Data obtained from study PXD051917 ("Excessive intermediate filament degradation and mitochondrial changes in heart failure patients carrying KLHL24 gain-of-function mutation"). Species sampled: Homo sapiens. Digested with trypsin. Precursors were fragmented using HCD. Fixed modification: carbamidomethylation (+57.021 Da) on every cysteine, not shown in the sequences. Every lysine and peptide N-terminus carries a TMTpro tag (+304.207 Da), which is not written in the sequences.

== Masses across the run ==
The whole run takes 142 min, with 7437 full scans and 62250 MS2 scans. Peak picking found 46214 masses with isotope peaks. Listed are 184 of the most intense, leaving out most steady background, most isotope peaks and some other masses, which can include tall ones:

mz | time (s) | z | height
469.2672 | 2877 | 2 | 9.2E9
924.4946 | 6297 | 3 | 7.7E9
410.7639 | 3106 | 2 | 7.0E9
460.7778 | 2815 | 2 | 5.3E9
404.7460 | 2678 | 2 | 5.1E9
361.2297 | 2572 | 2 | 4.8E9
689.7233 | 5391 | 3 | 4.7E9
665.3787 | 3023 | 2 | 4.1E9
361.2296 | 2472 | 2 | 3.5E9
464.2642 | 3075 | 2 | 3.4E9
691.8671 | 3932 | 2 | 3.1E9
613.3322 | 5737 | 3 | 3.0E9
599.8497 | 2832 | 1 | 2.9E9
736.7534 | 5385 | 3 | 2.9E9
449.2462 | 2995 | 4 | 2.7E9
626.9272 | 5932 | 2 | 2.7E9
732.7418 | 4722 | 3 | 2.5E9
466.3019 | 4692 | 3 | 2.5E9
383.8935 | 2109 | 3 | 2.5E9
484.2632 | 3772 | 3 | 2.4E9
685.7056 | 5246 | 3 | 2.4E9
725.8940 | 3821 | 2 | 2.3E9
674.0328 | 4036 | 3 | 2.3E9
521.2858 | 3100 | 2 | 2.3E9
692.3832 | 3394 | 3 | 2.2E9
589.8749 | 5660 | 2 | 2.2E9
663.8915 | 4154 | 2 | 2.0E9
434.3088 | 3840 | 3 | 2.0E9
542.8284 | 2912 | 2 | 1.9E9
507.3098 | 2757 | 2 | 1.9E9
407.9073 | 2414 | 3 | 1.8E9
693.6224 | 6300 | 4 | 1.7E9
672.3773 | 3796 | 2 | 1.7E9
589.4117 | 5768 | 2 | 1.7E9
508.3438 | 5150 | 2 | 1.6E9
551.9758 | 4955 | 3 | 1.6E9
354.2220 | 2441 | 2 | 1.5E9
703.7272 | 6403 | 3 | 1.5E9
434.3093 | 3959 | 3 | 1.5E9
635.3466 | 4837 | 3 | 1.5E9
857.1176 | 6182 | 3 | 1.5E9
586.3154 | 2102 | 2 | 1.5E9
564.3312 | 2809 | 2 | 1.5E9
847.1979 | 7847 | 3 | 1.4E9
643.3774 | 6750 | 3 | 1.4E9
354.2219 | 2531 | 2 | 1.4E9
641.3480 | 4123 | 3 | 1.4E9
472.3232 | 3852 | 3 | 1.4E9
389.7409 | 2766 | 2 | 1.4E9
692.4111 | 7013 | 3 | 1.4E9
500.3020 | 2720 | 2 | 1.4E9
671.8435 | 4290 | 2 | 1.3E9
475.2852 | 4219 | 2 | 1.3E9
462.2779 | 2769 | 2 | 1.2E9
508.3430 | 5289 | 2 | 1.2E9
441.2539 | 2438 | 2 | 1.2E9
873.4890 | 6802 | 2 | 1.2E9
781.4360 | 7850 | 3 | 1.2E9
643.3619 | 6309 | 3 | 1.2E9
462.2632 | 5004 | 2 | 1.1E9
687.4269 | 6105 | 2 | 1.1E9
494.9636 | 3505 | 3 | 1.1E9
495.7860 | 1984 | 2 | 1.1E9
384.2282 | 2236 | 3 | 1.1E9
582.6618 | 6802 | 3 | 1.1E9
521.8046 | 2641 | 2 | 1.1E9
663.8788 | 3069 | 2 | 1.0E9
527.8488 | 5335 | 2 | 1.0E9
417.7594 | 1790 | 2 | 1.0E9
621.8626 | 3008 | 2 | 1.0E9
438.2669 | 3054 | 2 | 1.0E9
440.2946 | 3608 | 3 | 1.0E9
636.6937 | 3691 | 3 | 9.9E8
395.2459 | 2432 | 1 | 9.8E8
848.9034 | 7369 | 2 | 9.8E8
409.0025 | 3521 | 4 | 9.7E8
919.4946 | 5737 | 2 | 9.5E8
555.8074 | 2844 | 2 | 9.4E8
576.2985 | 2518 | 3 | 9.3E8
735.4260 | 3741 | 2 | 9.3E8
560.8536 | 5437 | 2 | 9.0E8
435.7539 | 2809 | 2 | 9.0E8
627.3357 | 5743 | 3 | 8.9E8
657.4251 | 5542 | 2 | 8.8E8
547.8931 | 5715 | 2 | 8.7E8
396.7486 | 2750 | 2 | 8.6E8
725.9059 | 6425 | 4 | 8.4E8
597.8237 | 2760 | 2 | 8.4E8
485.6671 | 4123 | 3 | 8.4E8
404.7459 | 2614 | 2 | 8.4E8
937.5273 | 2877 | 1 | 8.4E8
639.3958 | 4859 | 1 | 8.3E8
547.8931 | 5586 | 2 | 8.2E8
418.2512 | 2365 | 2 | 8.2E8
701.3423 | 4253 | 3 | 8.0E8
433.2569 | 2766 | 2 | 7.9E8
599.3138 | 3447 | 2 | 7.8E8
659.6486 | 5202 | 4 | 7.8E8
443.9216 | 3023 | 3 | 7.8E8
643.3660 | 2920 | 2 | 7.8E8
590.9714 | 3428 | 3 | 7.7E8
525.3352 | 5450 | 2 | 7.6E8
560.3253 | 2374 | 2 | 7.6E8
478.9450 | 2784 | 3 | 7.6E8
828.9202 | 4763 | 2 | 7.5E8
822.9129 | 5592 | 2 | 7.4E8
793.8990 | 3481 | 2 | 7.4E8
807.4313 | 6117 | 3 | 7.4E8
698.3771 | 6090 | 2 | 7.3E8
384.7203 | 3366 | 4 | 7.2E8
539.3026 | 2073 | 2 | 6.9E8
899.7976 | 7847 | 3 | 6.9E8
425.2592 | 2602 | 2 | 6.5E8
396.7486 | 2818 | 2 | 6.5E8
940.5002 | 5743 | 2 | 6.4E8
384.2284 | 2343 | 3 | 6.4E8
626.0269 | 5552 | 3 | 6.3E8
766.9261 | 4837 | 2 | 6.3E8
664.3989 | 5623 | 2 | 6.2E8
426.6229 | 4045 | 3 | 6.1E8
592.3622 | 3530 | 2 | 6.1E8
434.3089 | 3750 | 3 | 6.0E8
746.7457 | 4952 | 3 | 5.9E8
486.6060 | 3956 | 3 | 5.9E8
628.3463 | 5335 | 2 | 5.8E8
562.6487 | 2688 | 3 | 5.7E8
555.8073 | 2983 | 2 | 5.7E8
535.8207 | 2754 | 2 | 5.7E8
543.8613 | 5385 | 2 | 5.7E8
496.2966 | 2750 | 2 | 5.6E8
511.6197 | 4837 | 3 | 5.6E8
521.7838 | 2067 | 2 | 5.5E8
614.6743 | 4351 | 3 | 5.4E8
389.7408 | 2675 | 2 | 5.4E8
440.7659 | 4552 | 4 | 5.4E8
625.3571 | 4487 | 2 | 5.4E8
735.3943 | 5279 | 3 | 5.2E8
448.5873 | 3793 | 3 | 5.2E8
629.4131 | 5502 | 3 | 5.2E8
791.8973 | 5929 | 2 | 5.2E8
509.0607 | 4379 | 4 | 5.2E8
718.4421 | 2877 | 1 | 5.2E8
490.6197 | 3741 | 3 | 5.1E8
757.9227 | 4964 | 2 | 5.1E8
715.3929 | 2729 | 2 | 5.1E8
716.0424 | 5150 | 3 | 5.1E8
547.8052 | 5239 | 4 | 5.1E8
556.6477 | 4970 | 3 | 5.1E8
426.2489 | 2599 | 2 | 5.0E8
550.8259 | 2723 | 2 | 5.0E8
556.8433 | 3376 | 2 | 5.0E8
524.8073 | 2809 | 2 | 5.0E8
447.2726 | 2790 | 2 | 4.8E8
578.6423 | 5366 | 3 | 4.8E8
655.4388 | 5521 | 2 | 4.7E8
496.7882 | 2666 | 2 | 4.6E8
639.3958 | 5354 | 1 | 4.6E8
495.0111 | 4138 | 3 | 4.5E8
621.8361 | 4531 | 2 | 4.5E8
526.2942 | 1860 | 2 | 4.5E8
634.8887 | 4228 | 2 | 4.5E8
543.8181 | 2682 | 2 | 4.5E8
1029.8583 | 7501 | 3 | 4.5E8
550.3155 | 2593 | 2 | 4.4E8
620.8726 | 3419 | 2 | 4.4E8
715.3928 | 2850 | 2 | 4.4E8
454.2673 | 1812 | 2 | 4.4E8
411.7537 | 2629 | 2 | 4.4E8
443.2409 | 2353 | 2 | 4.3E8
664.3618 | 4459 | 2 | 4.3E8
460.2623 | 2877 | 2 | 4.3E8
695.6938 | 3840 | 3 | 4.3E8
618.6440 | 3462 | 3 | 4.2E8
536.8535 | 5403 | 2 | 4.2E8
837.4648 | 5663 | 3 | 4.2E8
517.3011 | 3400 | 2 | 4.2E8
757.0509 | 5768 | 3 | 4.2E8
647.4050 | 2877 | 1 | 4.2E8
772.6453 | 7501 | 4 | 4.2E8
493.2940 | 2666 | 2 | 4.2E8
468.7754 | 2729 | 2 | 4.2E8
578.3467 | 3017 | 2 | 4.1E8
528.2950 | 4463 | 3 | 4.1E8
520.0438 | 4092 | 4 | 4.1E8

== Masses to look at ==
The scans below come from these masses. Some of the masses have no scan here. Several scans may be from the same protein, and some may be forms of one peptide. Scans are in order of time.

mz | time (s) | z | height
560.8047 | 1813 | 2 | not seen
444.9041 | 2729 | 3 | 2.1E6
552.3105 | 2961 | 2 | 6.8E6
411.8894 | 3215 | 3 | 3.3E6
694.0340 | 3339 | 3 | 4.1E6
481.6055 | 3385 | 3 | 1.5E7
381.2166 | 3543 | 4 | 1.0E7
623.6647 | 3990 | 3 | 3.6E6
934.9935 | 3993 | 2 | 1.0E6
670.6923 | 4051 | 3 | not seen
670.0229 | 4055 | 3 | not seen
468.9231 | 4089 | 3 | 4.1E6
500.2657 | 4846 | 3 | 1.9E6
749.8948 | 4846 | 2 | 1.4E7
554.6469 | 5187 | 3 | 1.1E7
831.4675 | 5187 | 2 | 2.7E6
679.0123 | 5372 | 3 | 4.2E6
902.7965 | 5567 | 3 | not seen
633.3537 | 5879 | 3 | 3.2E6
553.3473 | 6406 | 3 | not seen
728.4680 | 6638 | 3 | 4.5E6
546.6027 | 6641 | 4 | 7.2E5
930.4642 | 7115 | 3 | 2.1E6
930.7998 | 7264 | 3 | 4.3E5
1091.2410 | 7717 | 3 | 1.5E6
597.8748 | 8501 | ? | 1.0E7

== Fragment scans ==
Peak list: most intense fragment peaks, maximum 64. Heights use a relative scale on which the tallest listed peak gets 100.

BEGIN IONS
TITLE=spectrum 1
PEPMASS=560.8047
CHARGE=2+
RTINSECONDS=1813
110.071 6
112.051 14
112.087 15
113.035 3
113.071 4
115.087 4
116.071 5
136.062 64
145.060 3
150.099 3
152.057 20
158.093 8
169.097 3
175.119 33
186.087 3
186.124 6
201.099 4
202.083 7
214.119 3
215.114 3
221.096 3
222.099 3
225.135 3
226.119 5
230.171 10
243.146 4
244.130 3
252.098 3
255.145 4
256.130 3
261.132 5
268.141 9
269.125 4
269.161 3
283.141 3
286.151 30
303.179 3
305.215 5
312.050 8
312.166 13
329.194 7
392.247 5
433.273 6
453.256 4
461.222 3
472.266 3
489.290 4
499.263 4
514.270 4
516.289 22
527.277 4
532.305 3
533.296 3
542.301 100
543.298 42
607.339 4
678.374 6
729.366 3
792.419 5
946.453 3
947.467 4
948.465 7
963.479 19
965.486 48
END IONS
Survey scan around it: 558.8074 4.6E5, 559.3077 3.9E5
Peptide candidates:
#1 SSQANPGR, 90%
Protein: Condensin-2 complex subunit D3 (NCAPD3, P42695)
Annotated peaks:
| m/z | ion |
|---|---|
| 175.119 | y1 |
| 112.087 | immonium R-NH3 |
| 312.166 | y3-NH3 |
| 158.093 | y1-NH3 |
| 329.194 | y3 |
| 678.374 | b4 |
| 392.247 | b1 |
| 792.419 | b5 |
| 305.215 | intact tag |
| 607.339 | b3 |
| 514.270 | y5 |
| 729.366 | y7 |
| 215.114 | y2-NH3 |

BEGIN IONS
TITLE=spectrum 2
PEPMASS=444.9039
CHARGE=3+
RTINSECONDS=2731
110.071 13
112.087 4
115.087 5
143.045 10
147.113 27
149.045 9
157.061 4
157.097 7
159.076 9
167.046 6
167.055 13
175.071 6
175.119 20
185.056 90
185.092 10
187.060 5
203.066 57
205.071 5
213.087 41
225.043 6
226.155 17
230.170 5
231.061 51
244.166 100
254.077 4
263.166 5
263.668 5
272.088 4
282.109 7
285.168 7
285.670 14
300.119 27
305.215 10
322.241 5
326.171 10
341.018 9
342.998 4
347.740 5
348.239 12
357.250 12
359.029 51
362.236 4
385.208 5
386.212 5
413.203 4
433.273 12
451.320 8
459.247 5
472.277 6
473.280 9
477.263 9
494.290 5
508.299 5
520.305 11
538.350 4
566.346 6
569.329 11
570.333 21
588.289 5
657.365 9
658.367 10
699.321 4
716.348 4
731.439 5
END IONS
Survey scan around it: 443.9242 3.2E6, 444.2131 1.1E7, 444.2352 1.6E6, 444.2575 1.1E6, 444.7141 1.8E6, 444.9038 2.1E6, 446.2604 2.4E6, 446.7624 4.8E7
Peptide candidates:
#1 QSPQEHFR, 90%
Protein: RNA-binding protein 12B (RBM12B, Q8IXT5)
Annotated peaks:
| m/z | ion |
|---|---|
| 175.119 | y1 |
| 110.071 | immonium H |
| 433.273 | b1 |
| 520.305 | b2 |
| 305.215 | intact tag |
| 459.247 | y3 |
| 588.289 | y4 |
| 716.348 | y5 |
| 112.087 | immonium R-NH3 |
| 699.321 | y5-NH3 |

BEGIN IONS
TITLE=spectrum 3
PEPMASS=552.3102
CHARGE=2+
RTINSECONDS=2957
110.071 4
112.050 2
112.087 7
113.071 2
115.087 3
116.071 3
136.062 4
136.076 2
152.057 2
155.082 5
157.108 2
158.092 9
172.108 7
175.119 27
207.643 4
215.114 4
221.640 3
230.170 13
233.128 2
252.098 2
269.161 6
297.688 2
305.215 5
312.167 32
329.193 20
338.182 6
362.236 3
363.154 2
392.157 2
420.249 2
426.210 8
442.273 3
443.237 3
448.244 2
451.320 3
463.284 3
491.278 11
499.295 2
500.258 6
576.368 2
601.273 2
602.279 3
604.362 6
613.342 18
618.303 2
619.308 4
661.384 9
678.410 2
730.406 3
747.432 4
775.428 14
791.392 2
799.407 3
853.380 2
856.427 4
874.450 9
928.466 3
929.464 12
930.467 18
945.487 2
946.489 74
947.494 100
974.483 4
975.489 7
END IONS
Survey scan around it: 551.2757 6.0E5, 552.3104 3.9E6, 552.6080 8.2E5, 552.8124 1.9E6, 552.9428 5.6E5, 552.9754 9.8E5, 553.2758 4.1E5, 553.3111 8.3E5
Peptide candidates:
#1 GEIGNPGR, 99%
Protein: Collagen alpha-2(I) chain (COL1A2, P08123)
Annotated peaks:
| m/z | ion |
|---|---|
| 312.167 | y3-NH3 |
| 175.119 | y1 |
| 329.193 | y3 |
| 613.342 | y6 |
| 775.428 | b5 |
| 491.278 | b2 |
| 661.384 | b4 |
| 158.092 | y1-NH3 |
| 426.210 | y4-NH3 |
| 112.087 | immonium R-NH3 |
| 500.258 | y5 |
| 604.362 | b3 |
| 305.215 | intact tag |
| 747.432 | a5 |
| 215.114 | y2-NH3 |
| 443.237 | y4 |
| 362.236 | b1 |
| 463.284 | a2 |
| 157.108 | y1-H2O |
| 576.368 | a3 |

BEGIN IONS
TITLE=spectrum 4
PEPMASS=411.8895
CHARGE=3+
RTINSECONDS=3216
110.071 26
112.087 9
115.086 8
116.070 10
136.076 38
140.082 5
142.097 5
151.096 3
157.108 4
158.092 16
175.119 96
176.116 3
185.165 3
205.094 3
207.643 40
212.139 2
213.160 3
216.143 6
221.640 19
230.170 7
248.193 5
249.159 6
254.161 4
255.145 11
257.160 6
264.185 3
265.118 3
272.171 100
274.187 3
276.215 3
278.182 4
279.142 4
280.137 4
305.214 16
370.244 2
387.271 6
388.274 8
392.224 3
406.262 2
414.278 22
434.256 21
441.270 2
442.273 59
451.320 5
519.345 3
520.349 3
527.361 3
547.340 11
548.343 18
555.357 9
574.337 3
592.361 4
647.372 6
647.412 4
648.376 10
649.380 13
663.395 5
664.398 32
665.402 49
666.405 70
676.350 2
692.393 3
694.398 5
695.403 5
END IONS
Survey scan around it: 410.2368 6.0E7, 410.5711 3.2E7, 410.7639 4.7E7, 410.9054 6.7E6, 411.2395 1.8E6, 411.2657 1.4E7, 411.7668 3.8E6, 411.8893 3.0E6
Peptide candidates:
#1 HLYEDPR, 65%
Protein: Endoribonuclease Dicer (DICER1, Q9UPY3), if the peptide is right
Annotated peaks:
| m/z | ion |
|---|---|
| 272.171 | y2 |
| 175.119 | y1 |
| 442.273 | b1 |
| 136.076 | immonium Y |
| 110.071 | immonium H |
| 414.278 | a1 |
| 221.640 | b1²⁺ |
| 158.092 | y1-NH3 |
| 305.214 | intact tag |
| 255.145 | y2-NH3 |
| 112.087 | immonium R-NH3 |
| 555.357 | b2 |
| 278.182 | b2²⁺ |
| 254.161 | y2-H2O |
| 157.108 | y1-H2O |
| 527.361 | a2 |

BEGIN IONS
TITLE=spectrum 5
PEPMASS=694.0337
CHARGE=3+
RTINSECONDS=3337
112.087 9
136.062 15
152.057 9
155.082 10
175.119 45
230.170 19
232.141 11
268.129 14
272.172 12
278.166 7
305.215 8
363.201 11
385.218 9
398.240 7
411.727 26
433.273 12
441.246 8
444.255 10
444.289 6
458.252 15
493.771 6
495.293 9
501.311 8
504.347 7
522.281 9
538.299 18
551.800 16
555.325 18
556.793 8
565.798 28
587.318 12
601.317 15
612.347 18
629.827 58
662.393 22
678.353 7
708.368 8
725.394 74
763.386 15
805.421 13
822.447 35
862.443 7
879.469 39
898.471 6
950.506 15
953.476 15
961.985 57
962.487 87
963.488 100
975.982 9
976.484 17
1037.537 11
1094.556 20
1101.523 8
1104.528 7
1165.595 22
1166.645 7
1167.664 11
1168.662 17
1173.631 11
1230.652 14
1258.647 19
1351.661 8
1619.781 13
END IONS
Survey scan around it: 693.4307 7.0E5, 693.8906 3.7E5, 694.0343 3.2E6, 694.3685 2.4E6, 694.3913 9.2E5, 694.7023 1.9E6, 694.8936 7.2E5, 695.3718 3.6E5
Peptide candidates:
#1 RGPNGEAGSAGPP[Oxidation]GPP[Oxidation]GLR, 75%
Protein: Collagen alpha-2(I) chain (COL1A2, P08123), if the peptide is right
Annotated peaks:
| m/z | ion |
|---|---|
| 725.394 | y7 |
| 629.827 | b11²⁺ |
| 175.119 | y1 |
| 879.469 | y9 |
| 822.447 | y8 |
| 565.798 | b9²⁺ |
| 411.727 | y8²⁺ |
| 1165.595 | y13 |
| 1094.556 | y12 |
| 1258.647 | b11 |
| 612.347 | y6 |
| 538.299 | y5-NH3 |
| 555.325 | y5 |
| 458.252 | b6²⁺ |
| 601.317 | b10²⁺ |
| 950.506 | y10 |
| 763.386 | b14²⁺ |
| 268.129 | int. GPP[Oxidation] |
| 1230.652 | a11 |
| 1619.781 | y18 |
| 805.421 | y8-NH3 |
| 363.201 | y7²⁺ |
| 1037.537 | y11 |
| 155.082 | int. GP |
| 385.218 | b5-NH3²⁺ |
| 112.087 | immonium R-NH3 |
| 522.281 | b8²⁺ |
| 556.793 | b9-H2O²⁺ |
| 305.215 | intact tag |
| 501.311 | b2-NH3 |
| 441.246 | y4-NH3 |
| 1351.661 | y15 |
| 708.368 | y7-NH3 |
| 278.166 | y5²⁺ |
| 678.353 | b12²⁺ |
| 862.443 | y9-NH3 |
| 493.771 | b7²⁺ |
| 898.471 | b6-NH3 |

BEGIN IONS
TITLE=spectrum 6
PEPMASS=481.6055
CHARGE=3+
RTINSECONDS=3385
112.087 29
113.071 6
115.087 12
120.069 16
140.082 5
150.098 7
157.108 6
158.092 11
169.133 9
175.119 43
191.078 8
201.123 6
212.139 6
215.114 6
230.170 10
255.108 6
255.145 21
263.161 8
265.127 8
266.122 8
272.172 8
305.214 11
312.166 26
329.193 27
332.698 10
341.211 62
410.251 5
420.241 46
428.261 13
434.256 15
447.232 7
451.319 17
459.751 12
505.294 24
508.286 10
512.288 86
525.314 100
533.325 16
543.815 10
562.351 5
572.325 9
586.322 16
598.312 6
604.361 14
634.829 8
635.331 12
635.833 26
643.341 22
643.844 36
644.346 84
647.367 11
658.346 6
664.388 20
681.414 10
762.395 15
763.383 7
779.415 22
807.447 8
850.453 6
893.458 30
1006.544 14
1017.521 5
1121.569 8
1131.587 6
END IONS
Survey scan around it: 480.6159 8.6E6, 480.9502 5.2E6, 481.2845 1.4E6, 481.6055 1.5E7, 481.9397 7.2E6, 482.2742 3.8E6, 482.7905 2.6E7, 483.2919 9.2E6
Peptide candidates:
#1 DLNDRPVGPR, 99%
Protein: RNA-binding protein 12B (RBM12B, Q8IXT5)
Annotated peaks:
| m/z | ion |
|---|---|
| 525.314 | y5 |
| 512.288 | y9²⁺ |
| 341.211 | y6²⁺ |
| 420.241 | b1 |
| 175.119 | y1 |
| 893.458 | y8-NH3 |
| 112.087 | immonium R-NH3 |
| 329.193 | y3 |
| 312.166 | y3-NH3 |
| 779.415 | y7-NH3 |
| 255.145 | y2-NH3 |
| 664.388 | y6-NH3 |
| 586.322 | b8²⁺ |
| 533.325 | b2 |
| 762.395 | b4 |
| 1006.544 | y9-NH3 |
| 428.261 | y4 |
| 459.751 | b5²⁺ |
| 158.092 | y1-NH3 |
| 647.367 | b3 |
| 305.214 | intact tag |
| 332.698 | y6-NH3²⁺ |
| 681.414 | y6 |
| 263.161 | y5²⁺ |
| 272.172 | y2 |
| 447.232 | y8-NH3²⁺ |
| 157.108 | y1-H2O |
| 410.251 | y4-H2O |

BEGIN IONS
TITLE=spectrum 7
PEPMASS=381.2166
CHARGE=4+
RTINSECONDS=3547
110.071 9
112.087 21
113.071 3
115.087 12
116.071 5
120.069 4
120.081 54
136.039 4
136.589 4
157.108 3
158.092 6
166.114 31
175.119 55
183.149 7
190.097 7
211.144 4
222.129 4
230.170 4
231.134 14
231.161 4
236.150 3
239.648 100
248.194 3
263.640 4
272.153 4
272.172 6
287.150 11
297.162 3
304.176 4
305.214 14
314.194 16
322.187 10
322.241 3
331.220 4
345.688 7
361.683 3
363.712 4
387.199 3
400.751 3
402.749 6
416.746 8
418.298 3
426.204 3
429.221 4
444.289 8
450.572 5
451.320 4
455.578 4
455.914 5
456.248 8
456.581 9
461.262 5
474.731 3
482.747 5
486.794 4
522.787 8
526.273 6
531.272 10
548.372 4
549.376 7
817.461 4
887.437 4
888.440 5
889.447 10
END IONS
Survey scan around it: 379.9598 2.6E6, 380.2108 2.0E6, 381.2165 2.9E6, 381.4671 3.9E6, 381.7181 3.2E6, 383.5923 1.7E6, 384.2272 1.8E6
Peptide candidates:
#1 RPLEEDFRR, 99%
Protein: RNA-binding protein 12B (RBM12B, Q8IXT5)
Annotated peaks:
| m/z | ion |
|---|---|
| 239.648 | y3²⁺ |
| 175.119 | y1 |
| 120.081 | immonium F |
| 166.114 | y2²⁺ |
| 112.087 | immonium R-NH3 |
| 314.194 | y2-NH3 |
| 305.214 | intact tag |
| 231.134 | y3-NH3²⁺ |
| 531.272 | y8²⁺ |
| 522.787 | b6²⁺ |
| 183.149 | int. PL-CO |
| 158.092 | y1-NH3 |
| 461.262 | y3-NH3 |
| 482.747 | y7²⁺ |
| 304.176 | int. FR |
| 331.220 | y2 |
| 211.144 | int. PL |
| 231.161 | b1²⁺ |
| 426.204 | y6²⁺ |
| 297.162 | y4²⁺ |
| 400.751 | b4²⁺ |
| 361.683 | y5²⁺ |
| 157.108 | y1-H2O |

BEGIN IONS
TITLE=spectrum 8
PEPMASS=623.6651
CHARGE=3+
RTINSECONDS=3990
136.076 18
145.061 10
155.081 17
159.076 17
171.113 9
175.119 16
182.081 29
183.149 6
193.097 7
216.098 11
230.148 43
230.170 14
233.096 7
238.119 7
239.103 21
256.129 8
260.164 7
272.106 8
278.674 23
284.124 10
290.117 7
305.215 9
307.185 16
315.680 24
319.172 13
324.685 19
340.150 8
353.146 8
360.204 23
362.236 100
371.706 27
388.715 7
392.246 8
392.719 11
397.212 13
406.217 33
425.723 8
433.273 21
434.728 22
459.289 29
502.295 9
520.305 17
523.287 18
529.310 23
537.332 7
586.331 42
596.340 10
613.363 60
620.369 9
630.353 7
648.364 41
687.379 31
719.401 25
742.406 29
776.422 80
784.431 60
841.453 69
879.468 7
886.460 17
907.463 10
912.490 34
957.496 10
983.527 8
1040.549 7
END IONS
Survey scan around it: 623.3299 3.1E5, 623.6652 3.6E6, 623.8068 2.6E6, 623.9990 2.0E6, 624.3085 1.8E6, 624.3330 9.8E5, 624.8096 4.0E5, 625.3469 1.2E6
Peptide candidates:
#1 GPPGESGAAGPTGPIGSR, 99%
Protein: Collagen alpha-2(I) chain (COL1A2, P08123)
Annotated peaks:
| m/z | ion |
|---|---|
| 362.236 | b1 |
| 841.453 | y9 |
| 784.431 | y8 |
| 613.363 | b4 |
| 586.331 | y6 |
| 912.490 | y10 |
| 687.379 | y7 |
| 742.406 | b5 |
| 459.289 | b2 |
| 529.310 | y5 |
| 523.287 | int. PTGPIG |
| 886.460 | b7 |
| 159.076 | int. TG |
| 155.081 | int. PG |
| 175.119 | y1 |
| 319.172 | y3 |
| 392.719 | y8²⁺ |
| 216.098 | int. SGA |
| 284.124 | int. PGE |
| 957.496 | b8 |
| 145.061 | int. SG |
| 171.113 | int. IG |
| 305.215 | intact tag |
| 256.129 | int. GPT |
| 983.527 | y11 |
| 238.119 | int. GPT-H2O |
| 1040.549 | y12 |

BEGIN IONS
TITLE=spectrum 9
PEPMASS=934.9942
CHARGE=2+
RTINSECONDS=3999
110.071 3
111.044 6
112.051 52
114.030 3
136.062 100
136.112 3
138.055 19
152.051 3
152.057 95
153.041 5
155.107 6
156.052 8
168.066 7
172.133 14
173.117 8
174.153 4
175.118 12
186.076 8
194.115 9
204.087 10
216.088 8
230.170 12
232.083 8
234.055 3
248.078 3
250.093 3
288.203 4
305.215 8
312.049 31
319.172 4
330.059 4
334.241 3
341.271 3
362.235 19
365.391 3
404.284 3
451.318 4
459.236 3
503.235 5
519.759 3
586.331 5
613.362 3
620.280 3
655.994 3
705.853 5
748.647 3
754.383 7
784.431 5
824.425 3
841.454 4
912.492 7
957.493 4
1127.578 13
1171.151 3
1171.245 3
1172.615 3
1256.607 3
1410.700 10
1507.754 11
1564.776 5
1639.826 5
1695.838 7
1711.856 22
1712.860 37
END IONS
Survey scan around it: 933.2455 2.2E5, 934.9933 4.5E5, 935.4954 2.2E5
Same neutral mass as scan 8, in a different charge state and at about the same time. Recurring here: scan 8's b4, b8, y1, y3, y6, y8, y9 and y10.
Peptide candidates:
#1 GPPGESGAAGPTGPIGSR, 99%
Protein: Collagen alpha-2(I) chain (COL1A2, P08123)
Annotated peaks:
| m/z | ion |
|---|---|
| 362.235 | b1 |
| 1127.578 | y13 |
| 175.118 | y1 |
| 1507.754 | y17 |
| 1410.700 | y16 |
| 305.215 | intact tag |
| 912.492 | y10 |
| 754.383 | y17²⁺ |
| 705.853 | y16²⁺ |
| 586.331 | y6 |
| 784.431 | y8 |
| 841.454 | y9 |
| 957.493 | b8 |
| 319.172 | y3 |
| 613.362 | b4 |
| 1256.607 | y14 |
| 824.425 | y9-NH3 |
| 334.241 | a1 |

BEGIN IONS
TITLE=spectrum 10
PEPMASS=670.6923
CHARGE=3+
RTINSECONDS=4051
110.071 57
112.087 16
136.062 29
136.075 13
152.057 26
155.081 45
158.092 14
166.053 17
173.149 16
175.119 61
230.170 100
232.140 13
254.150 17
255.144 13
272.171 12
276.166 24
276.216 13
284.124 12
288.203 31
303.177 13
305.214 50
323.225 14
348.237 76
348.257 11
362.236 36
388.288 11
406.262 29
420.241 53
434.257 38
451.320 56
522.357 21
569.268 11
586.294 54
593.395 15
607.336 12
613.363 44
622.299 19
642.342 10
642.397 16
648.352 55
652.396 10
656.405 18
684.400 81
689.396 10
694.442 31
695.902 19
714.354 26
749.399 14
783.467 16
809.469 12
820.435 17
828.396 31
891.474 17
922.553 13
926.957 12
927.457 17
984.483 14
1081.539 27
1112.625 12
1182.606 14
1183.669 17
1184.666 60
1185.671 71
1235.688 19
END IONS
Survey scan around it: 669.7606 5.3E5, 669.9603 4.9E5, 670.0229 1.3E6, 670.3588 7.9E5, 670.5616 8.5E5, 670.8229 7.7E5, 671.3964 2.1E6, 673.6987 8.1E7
Peptide candidates:
#1 GPPGAVGSPGVNGAPGEAGR via the M+2 peak, 99%
Protein: Collagen alpha-2(I) chain (COL1A2, P08123)
Annotated peaks:
| m/z | ion |
|---|---|
| 684.400 | b5 |
| 175.119 | y1 |
| 586.294 | y6 |
| 305.214 | intact tag |
| 613.363 | b4 |
| 362.236 | b1 |
| 828.396 | y9 |
| 1081.539 | y12 |
| 714.354 | y8 |
| 656.405 | a5 |
| 254.150 | int. PGV |
| 927.457 | y10 |
| 783.467 | b6 |
| 112.087 | immonium R-NH3 |
| 158.092 | y1-NH3 |
| 984.483 | y11 |
| 232.140 | y2 |
| 303.177 | y3 |
| 284.124 | int. PGE |
| 569.268 | y6-NH3 |

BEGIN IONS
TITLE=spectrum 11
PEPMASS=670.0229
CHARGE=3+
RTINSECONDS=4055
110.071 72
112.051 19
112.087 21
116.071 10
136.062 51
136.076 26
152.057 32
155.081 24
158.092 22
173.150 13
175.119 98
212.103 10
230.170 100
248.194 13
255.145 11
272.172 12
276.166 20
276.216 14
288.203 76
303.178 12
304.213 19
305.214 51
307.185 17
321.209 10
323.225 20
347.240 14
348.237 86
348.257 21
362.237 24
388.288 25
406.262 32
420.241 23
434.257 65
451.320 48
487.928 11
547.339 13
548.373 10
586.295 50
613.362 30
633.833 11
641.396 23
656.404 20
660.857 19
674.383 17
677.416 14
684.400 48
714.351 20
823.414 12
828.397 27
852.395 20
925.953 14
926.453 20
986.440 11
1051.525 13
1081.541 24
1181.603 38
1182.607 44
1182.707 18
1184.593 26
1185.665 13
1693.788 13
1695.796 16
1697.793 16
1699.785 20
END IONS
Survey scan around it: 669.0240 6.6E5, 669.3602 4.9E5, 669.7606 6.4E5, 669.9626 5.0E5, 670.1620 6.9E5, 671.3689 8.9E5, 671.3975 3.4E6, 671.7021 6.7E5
Peptide candidates:
#1 GPPGAVGSPGVNGAPGEAGR, 90%
Protein: Collagen alpha-2(I) chain (COL1A2, P08123)
Annotated peaks:
| m/z | ion |
|---|---|
| 175.119 | y1 |
| 305.214 | intact tag |
| 586.295 | y6 |
| 684.400 | b5 |
| 613.362 | b4 |
| 828.397 | y9 |
| 1081.541 | y12 |
| 362.237 | b1 |
| 158.092 | y1-NH3 |
| 112.087 | immonium R-NH3 |
| 714.351 | y8 |
| 656.404 | a5 |
| 303.178 | y3 |

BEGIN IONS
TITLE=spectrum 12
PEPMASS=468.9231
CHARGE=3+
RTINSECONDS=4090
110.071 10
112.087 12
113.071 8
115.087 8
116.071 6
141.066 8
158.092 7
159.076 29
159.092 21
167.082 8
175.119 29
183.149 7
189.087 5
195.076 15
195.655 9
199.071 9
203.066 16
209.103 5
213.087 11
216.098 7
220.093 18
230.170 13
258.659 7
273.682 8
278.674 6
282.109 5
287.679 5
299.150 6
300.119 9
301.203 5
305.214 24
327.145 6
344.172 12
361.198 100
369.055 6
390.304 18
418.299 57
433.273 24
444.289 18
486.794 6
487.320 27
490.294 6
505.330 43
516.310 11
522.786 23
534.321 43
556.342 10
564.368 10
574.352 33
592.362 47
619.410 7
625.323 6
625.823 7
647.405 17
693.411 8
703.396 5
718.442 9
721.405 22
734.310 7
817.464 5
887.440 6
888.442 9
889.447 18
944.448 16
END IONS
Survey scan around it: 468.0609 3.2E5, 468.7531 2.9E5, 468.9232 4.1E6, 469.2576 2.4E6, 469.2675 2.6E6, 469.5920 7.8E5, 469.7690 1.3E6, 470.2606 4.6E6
Peptide candidates:
#1 RPLEEDWR, 98%
Protein: RNA-binding protein 12B (RBM12B, Q8IXT5)
Annotated peaks:
| m/z | ion |
|---|---|
| 361.198 | y2 |
| 175.119 | y1 |
| 305.214 | intact tag |
| 522.786 | b6²⁺ |
| 159.092 | immonium W |
| 944.448 | y7 |
| 112.087 | immonium R-NH3 |
| 344.172 | y2-NH3 |
| 158.092 | y1-NH3 |
| 734.310 | y5 |

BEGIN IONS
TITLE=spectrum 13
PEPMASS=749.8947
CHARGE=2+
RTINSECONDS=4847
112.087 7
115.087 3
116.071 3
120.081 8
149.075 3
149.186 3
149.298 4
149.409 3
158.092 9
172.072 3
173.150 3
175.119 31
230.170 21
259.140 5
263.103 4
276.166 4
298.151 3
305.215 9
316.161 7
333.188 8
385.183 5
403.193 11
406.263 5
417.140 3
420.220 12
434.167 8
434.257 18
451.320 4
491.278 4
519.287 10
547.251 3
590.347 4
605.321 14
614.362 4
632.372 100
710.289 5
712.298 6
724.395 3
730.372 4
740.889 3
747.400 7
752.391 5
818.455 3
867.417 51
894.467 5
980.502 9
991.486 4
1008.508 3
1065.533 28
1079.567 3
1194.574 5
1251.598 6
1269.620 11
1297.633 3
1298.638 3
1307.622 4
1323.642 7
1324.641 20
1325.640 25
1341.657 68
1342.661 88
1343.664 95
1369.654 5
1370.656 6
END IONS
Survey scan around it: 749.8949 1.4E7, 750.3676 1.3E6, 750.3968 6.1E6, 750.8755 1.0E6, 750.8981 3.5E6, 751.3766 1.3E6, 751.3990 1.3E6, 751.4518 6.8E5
Peptide candidates:
#1 EGNFDIVSGTR, 99%
Protein: Dolichol-phosphate mannosyltransferase subunit 1 (DPM1, O60762)
Annotated peaks:
| m/z | ion |
|---|---|
| 632.372 | y6 |
| 867.417 | b5 |
| 175.119 | y1 |
| 1065.533 | y10 |
| 434.257 | b1 |
| 605.321 | b3 |
| 420.220 | y4 |
| 403.193 | y4-NH3 |
| 519.287 | y5 |
| 158.092 | y1-NH3 |
| 980.502 | b6 |
| 305.215 | intact tag |
| 120.081 | immonium F |
| 333.188 | y3 |
| 434.167 | int. GNFD |
| 747.400 | y7 |
| 316.161 | y3-NH3 |
| 112.087 | immonium R-NH3 |
| 406.263 | a1 |
| 259.140 | y2-NH3 |
| 894.467 | y8 |
| 752.391 | b4 |
| 614.362 | y6-H2O |
| 730.372 | y7-NH3 |
| 263.103 | int. FD |
| 491.278 | b2 |
| 991.486 | y9-NH3 |
| 276.166 | y2 |
| 1079.567 | b7 |
| 172.072 | int. GN |
| 724.395 | a4 |
| 1008.508 | y9 |
| 740.889 | parent-H2O²⁺ |

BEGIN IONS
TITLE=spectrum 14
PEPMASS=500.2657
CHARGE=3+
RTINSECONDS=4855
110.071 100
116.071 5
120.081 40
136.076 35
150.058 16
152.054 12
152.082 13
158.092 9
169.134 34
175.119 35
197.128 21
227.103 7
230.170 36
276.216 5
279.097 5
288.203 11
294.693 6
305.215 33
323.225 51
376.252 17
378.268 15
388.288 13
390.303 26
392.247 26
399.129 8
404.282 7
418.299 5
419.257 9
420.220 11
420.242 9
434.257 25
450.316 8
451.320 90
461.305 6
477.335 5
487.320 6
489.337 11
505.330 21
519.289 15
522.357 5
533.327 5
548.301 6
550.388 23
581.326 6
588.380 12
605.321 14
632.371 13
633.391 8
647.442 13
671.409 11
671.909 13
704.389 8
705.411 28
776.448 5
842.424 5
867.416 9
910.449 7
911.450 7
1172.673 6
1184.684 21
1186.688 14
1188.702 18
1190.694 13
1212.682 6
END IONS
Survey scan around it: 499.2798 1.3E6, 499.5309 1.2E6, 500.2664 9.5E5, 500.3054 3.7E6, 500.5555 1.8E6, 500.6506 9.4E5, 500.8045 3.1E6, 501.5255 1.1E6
Same neutral mass as scan 13, at another charge and at about the same time. Recurring here: that scan's b1, b3, b5, y1, y4, y5 and y6.
Peptide candidates:
#1 EGNFDIVSGTR, 98%
Protein: Dolichol-phosphate mannosyltransferase subunit 1 (DPM1, O60762)
Annotated peaks:
| m/z | ion |
|---|---|
| 120.081 | immonium F |
| 175.119 | y1 |
| 305.215 | intact tag |
| 434.257 | b1 |
| 519.289 | y5 |
| 605.321 | b3 |
| 632.371 | y6 |
| 420.220 | y4 |
| 867.416 | b5 |
| 158.092 | y1-NH3 |

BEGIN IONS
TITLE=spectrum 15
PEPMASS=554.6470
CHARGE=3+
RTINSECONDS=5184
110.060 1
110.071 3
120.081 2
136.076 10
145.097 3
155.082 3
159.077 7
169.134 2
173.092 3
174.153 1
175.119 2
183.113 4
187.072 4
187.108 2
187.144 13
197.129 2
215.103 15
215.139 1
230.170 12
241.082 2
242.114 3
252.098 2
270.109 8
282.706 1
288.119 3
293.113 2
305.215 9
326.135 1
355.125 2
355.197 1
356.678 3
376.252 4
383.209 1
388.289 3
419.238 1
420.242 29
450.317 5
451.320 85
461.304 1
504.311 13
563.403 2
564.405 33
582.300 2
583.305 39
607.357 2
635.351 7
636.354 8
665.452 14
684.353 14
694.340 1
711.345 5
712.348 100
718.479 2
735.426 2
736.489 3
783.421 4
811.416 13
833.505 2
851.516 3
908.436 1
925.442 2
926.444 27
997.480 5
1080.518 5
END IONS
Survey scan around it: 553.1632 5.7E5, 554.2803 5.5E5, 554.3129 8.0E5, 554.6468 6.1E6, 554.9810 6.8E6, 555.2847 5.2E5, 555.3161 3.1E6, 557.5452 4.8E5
Peptide candidates:
#1 DYEVDATLK, 99%
Protein: Collagen alpha-2(I) chain (COL1A2, P08123)
Annotated peaks:
| m/z | ion |
|---|---|
| 712.348 | b3 |
| 451.320 | y1 |
| 583.305 | b2 |
| 564.405 | y2 |
| 420.242 | b1 |
| 926.444 | b5 |
| 215.103 | int. VD |
| 684.353 | a3 |
| 665.452 | y3 |
| 811.416 | b4 |
| 187.144 | int. TL-CO |
| 136.076 | immonium Y |
| 305.215 | intact tag |
| 270.109 | int. DAT-H2O |
| 159.077 | int. DA-CO |
| 1080.518 | b7-H2O |
| 997.480 | b6 |
| 187.072 | int. DA |
| 783.421 | a4 |
| 851.516 | y5 |
| 155.082 | int. AT-H2O |
| 736.489 | y4 |
| 288.119 | int. DAT |
| 145.097 | int. AT-CO |
| 173.092 | int. AT |
| 197.129 | int. TL-H2O |
| 718.479 | y4-H2O |
| 293.113 | int. YE |
| 187.108 | int. VD-CO |
| 833.505 | y5-H2O |
| 908.436 | b5-H2O |
| 694.340 | b3-H2O |
| 282.706 | y2²⁺ |
| 215.139 | int. TL |

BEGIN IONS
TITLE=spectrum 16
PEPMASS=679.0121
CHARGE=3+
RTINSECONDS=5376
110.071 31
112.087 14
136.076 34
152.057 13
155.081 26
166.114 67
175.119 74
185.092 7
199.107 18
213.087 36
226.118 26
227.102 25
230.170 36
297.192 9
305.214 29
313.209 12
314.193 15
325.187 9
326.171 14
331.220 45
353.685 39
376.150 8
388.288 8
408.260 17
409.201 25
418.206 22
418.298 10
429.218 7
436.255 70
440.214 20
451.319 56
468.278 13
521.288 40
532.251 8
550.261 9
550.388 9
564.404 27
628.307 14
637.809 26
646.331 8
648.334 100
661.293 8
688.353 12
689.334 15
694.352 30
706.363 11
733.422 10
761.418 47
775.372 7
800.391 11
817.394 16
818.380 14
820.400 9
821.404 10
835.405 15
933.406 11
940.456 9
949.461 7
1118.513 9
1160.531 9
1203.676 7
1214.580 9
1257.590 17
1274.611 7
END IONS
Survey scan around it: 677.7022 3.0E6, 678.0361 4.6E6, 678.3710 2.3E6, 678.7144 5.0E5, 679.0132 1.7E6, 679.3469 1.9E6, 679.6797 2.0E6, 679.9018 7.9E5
Peptide candidates:
#1 MPDLPGAVDEPYDRR, 99%
Protein: Kynurenine--oxoglutarate transaminase 1 (KYAT1, Q16773)
Annotated peaks:
| m/z | ion |
|---|---|
| 648.334 | b3 |
| 175.119 | y1 |
| 436.255 | b1 |
| 166.114 | y2²⁺ |
| 761.418 | b4 |
| 331.220 | y2 |
| 353.685 | y5²⁺ |
| 213.087 | int. PD |
| 136.076 | immonium Y |
| 694.352 | y12²⁺ |
| 305.214 | intact tag |
| 155.081 | int. PG |
| 226.118 | int. PGA |
| 637.809 | y11²⁺ |
| 409.201 | y6-H2O²⁺ |
| 227.102 | int. EP |
| 418.206 | y6²⁺ |
| 440.214 | int. PGAVD |
| 199.107 | int. EP-CO |
| 1257.590 | y11-NH3 |
| 408.260 | a1 |
| 817.394 | y6-H2O |
| 689.334 | y5-NH3 |
| 314.193 | y2-NH3 |
| 835.405 | y6 |
| 818.380 | y6-NH3 |
| 326.171 | int. PDL |
| 112.087 | immonium R-NH3 |
| 313.209 | y2-H2O |
| 688.353 | y5-H2O |
| 933.406 | y7-NH3 |
| 800.391 | y14²⁺ |
| 706.363 | y5 |
| 733.422 | a4 |
| 325.187 | int. PGAV |
| 1160.531 | y10-NH3 |
| 532.251 | int. PYDR |
| 376.150 | int. PYD |
| 429.218 | y3-NH3 |
| 185.092 | int. PD-CO |
| 1274.611 | y11 |

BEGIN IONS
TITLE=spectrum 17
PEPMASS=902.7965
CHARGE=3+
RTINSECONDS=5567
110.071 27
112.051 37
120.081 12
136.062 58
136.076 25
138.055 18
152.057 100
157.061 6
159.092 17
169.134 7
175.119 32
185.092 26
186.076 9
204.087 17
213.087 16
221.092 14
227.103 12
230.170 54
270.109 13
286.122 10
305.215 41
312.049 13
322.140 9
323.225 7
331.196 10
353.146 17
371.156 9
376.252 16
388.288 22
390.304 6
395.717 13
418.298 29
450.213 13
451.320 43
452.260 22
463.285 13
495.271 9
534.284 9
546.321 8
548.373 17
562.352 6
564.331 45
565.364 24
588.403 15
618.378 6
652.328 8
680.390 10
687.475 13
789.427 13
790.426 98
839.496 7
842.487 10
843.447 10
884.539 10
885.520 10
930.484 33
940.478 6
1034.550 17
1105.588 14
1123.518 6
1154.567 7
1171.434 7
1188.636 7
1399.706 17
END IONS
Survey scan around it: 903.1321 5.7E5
Peptide candidates:
#1 ASTPEIMATTPDGTVSYDNK, 99%
Protein: Protein furry homolog (FRY, Q5TBA9)
Annotated peaks:
| m/z | ion |
|---|---|
| 790.426 | b5 |
| 564.331 | b3 |
| 451.320 | y1 |
| 305.215 | intact tag |
| 930.484 | y5 |
| 136.076 | immonium Y |
| 565.364 | y2 |
| 1034.550 | b7 |
| 1399.706 | y10 |
| 376.252 | b1 |
| 1105.588 | b8 |
| 270.109 | int. PDG |
| 463.285 | b2 |
| 843.447 | y4 |
| 680.390 | y3 |
| 371.156 | int. TPDG |
| 546.321 | b3-H2O |
| 1188.636 | b9-H2O |

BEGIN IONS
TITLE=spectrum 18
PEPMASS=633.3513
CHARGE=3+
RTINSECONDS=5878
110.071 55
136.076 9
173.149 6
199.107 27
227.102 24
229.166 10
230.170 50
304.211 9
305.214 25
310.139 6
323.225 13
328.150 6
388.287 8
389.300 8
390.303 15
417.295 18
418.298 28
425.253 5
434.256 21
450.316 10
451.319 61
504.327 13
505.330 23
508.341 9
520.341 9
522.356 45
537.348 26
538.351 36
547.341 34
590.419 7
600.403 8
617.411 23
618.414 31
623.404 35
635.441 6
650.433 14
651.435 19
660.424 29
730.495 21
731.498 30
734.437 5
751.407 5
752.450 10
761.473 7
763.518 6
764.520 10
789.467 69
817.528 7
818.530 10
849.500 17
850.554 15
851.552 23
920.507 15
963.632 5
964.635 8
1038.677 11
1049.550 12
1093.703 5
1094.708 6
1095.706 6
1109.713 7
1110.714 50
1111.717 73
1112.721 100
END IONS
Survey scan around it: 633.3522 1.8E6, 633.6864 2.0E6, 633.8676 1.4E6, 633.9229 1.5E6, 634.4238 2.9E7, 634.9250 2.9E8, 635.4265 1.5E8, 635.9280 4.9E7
Peptide candidates:
#1 ELLEMEPETAK, 99%
Protein: Endoribonuclease Dicer (DICER1, Q9UPY3)
Annotated peaks:
| m/z | ion |
|---|---|
| 789.467 | b4 |
| 451.319 | y1 |
| 522.356 | y2 |
| 623.404 | y3 |
| 547.341 | b2 |
| 660.424 | b3 |
| 305.214 | intact tag |
| 505.330 | y2-NH3 |
| 434.256 | b1 |
| 849.500 | y5 |
| 920.507 | b5 |
| 1049.550 | b6 |
| 752.450 | y4 |
| 761.473 | a4 |
| 328.150 | int. PET |
| 310.139 | int. PET-H2O |
| 425.253 | y5²⁺ |
| 734.437 | y4-H2O |

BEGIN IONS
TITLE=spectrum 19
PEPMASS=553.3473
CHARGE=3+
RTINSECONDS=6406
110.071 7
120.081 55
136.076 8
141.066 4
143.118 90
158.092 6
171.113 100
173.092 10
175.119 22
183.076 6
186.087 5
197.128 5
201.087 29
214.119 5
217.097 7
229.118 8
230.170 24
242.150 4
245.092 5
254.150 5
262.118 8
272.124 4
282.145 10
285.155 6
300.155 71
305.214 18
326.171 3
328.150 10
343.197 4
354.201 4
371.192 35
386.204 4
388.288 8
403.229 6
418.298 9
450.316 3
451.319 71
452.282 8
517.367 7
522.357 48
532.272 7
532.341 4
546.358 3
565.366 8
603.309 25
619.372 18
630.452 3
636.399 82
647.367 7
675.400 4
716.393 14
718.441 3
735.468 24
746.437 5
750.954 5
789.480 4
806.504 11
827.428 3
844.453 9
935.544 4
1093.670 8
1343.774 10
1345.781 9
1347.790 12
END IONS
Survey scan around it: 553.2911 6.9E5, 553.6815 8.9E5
Peptide candidates:
#1 FIPEFIRK, 80%
Protein: Dolichol-phosphate mannosyltransferase subunit 1 (DPM1, O60762), if the peptide is right
Annotated peaks:
| m/z | ion |
|---|---|
| 451.319 | y1 |
| 120.081 | immonium F |
| 305.214 | intact tag |
| 1093.670 | y6 |
| 565.366 | b2 |
| 452.282 | b1 |

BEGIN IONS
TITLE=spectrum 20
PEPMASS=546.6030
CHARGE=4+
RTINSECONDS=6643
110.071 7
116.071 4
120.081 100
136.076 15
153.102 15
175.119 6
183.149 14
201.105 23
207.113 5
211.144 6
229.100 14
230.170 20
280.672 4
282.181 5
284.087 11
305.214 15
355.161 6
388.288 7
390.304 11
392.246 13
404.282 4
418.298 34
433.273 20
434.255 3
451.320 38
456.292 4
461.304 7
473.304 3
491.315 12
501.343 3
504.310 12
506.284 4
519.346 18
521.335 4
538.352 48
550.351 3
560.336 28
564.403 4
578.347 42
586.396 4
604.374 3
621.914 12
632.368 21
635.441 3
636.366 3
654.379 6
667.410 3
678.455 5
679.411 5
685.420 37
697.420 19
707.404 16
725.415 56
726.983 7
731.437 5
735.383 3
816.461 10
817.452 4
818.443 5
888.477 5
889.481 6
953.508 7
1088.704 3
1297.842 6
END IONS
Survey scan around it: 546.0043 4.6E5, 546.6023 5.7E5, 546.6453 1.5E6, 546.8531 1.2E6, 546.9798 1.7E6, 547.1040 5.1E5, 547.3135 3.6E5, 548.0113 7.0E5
Peptide candidates:
#1 QAQVPLAAVIKPLAR, 90%
Protein: Protein transport protein Sec24C (SEC24C, P53992)
Annotated peaks:
| m/z | ion |
|---|---|
| 632.368 | b3 |
| 433.273 | b1 |
| 305.214 | intact tag |
| 504.310 | b2 |
| 621.914 | y9²⁺ |
| 726.983 | y11²⁺ |
| 175.119 | y1 |
| 731.437 | b4 |
| 678.455 | y10²⁺ |
| 586.396 | y8²⁺ |
| 456.292 | y4 |
| 604.374 | a3 |
| 501.343 | y6²⁺ |

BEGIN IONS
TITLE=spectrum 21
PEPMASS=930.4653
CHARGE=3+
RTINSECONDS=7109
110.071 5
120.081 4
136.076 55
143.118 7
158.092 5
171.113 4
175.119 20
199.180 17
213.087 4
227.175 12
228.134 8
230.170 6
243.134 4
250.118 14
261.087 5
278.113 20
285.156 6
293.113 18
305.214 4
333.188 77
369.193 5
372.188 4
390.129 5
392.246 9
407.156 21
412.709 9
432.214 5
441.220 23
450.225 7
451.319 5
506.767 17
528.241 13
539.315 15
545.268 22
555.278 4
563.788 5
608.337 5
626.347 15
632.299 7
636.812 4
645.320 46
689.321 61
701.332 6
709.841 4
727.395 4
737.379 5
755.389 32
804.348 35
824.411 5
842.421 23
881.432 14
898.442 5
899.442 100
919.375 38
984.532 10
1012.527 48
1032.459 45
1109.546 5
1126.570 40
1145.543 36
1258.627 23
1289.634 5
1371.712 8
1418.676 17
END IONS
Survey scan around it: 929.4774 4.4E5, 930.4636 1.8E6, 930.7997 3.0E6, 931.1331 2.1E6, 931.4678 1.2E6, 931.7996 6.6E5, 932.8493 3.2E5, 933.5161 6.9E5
Peptide candidates:
#1 SFSESGINYEIIIIDDGSPDGTR, 99%
Protein: Dolichol-phosphate mannosyltransferase subunit 1 (DPM1, O60762)
Annotated peaks:
| m/z | ion |
|---|---|
| 899.442 | b6 |
| 333.188 | y3 |
| 689.321 | y7 |
| 136.076 | immonium Y |
| 1012.527 | b7 |
| 1032.459 | y10 |
| 1126.570 | b8 |
| 919.375 | y9 |
| 1145.543 | y11 |
| 804.348 | y8 |
| 755.389 | b4 |
| 1258.627 | y12 |
| 842.421 | b5 |
| 545.268 | y5 |
| 407.156 | int. NYE |
| 175.119 | y1 |
| 278.113 | int. NY |
| 293.113 | int. YE |
| 1418.676 | b10 |
| 199.180 | int. II-CO |
| 539.315 | b2 |
| 626.347 | b3 |
| 881.432 | b6-H2O |
| 250.118 | int. NY-CO |
| 528.241 | y5-NH3 |
| 227.175 | int. II |
| 984.532 | a7 |
| 392.246 | b1 |
| 1371.712 | y13 |
| 228.134 | int. IN |
| 632.299 | y6 |
| 143.118 | int. GI-CO |
| 285.156 | int. GIN |
| 158.092 | y1-NH3 |
| 1289.634 | b9 |
| 1109.546 | b8-NH3 |
| 608.337 | b3-H2O |
| 824.411 | b5-H2O |
| 737.379 | b4-H2O |
| 171.113 | int. GI |
| 243.134 | int. EI |
| 727.395 | a4 |
| 120.081 | immonium F |
| 372.188 | int. SGIN |
| 305.214 | intact tag |
| 213.087 | int. PD |

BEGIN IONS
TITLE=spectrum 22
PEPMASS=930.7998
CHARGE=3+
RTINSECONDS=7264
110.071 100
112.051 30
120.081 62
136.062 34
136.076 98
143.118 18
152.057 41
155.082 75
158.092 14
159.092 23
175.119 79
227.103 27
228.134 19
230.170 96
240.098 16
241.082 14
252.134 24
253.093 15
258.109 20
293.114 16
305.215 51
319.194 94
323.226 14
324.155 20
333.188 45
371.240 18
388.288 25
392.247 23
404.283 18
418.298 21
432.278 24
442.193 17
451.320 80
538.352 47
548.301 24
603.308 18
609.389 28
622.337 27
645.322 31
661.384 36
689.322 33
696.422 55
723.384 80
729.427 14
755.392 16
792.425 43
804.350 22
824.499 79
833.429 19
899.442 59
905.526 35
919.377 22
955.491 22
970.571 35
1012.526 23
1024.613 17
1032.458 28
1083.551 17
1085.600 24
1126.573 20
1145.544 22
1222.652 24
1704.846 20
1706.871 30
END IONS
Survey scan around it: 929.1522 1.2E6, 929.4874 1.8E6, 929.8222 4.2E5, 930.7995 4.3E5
Peptide candidates:
#1 SFSESGINYEIIIIDDGSPDGTR via the M+1 peak, 99%
Protein: Dolichol-phosphate mannosyltransferase subunit 1 (DPM1, O60762)
Annotated peaks:
| m/z | ion |
|---|---|
| 136.076 | immonium Y |
| 175.119 | y1 |
| 120.081 | immonium F |
| 899.442 | b6 |
| 305.215 | intact tag |
| 333.188 | y3 |
| 689.322 | y7 |
| 1032.458 | y10 |
| 1012.526 | b7 |
| 392.247 | b1 |
| 1145.544 | y11 |
| 919.377 | y9 |
| 804.350 | y8 |
| 1126.573 | b8 |
| 755.392 | b4 |
| 158.092 | y1-NH3 |

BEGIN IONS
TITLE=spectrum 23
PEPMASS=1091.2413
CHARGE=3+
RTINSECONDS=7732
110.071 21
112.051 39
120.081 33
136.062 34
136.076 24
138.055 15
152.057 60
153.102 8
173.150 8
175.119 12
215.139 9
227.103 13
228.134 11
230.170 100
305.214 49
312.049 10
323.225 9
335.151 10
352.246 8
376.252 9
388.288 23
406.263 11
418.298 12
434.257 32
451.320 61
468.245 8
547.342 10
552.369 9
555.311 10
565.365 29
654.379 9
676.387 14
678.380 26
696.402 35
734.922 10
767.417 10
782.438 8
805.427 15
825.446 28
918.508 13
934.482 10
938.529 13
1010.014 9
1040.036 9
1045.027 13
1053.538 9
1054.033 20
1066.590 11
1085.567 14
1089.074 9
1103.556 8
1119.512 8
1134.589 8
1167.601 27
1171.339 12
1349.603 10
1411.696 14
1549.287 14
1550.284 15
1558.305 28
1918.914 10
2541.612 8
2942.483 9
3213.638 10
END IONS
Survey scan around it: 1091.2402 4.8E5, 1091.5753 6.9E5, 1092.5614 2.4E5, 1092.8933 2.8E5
Peptide candidates: unidentified

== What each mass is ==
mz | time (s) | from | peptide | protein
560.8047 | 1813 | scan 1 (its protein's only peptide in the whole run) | SSQANPGR | NCAPD3 (rests on one peptide)
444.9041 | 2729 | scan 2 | QSPQEHFR | RBM12B
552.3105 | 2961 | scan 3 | GEIGNPGR | COL1A2
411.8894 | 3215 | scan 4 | HLYEDPR (uncertain) | DICER1, if the peptide is right
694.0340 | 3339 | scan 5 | RGPNGEAGSAGPP[Oxidation]GPP[Oxidation]GLR (uncertain) | COL1A2, if the peptide is right
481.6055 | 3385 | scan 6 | DLNDRPVGPR | RBM12B
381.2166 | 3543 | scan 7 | RPLEEDFRR | RBM12B
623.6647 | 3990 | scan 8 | GPPGESGAAGPTGPIGSR | COL1A2
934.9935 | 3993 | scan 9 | GPPGESGAAGPTGPIGSR | COL1A2
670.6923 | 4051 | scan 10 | GPPGAVGSPGVNGAPGEAGR via the M+2 peak | COL1A2
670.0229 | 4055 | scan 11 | GPPGAVGSPGVNGAPGEAGR | COL1A2
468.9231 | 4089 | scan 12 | RPLEEDWR | RBM12B
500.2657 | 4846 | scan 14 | EGNFDIVSGTR | DPM1
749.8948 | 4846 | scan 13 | EGNFDIVSGTR | DPM1
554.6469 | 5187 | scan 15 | DYEVDATLK | COL1A2
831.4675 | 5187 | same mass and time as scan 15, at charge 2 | DYEVDATLK | COL1A2
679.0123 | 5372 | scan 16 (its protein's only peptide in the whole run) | MPDLPGAVDEPYDRR | KYAT1 (rests on one peptide)
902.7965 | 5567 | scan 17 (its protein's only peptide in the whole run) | ASTPEIMATTPDGTVSYDNK | FRY (rests on one peptide)
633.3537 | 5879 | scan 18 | ELLEMEPETAK | DICER1
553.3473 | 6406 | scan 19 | FIPEFIRK (uncertain) | DPM1, if the peptide is right
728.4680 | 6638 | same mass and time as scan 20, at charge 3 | QAQVPLAAVIKPLAR | SEC24C
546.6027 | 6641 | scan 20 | QAQVPLAAVIKPLAR | SEC24C
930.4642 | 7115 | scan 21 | SFSESGINYEIIIIDDGSPDGTR | DPM1
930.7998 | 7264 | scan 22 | SFSESGINYEIIIIDDGSPDGTR via the M+1 peak | DPM1
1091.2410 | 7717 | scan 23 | unknown | -
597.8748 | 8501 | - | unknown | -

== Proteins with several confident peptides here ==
- Scans 2, 6, 7 and 12: 4 peptides of RNA-binding protein 12B (RBM12B, Q8IXT5). These scans cover residues 621-637, 717-724 and 985-994 of its 1001 residues.
- Scans 3, 8, 9, 10, 11 and 15: 4 peptides of Collagen alpha-2(I) chain (COL1A2, P08123). These scans cover residues 592-609, 664-671, 907-926 and 1132-1140 of its 1366 residues. Scan 5 may belong here too.
- Scans 13, 14, 21 and 22: 2 peptides of Dolichol-phosphate mannosyltransferase subunit 1 (DPM1, O60762). These scans cover residues 50-72 and 137-147 of its 260 residues. Scan 19 may belong here too.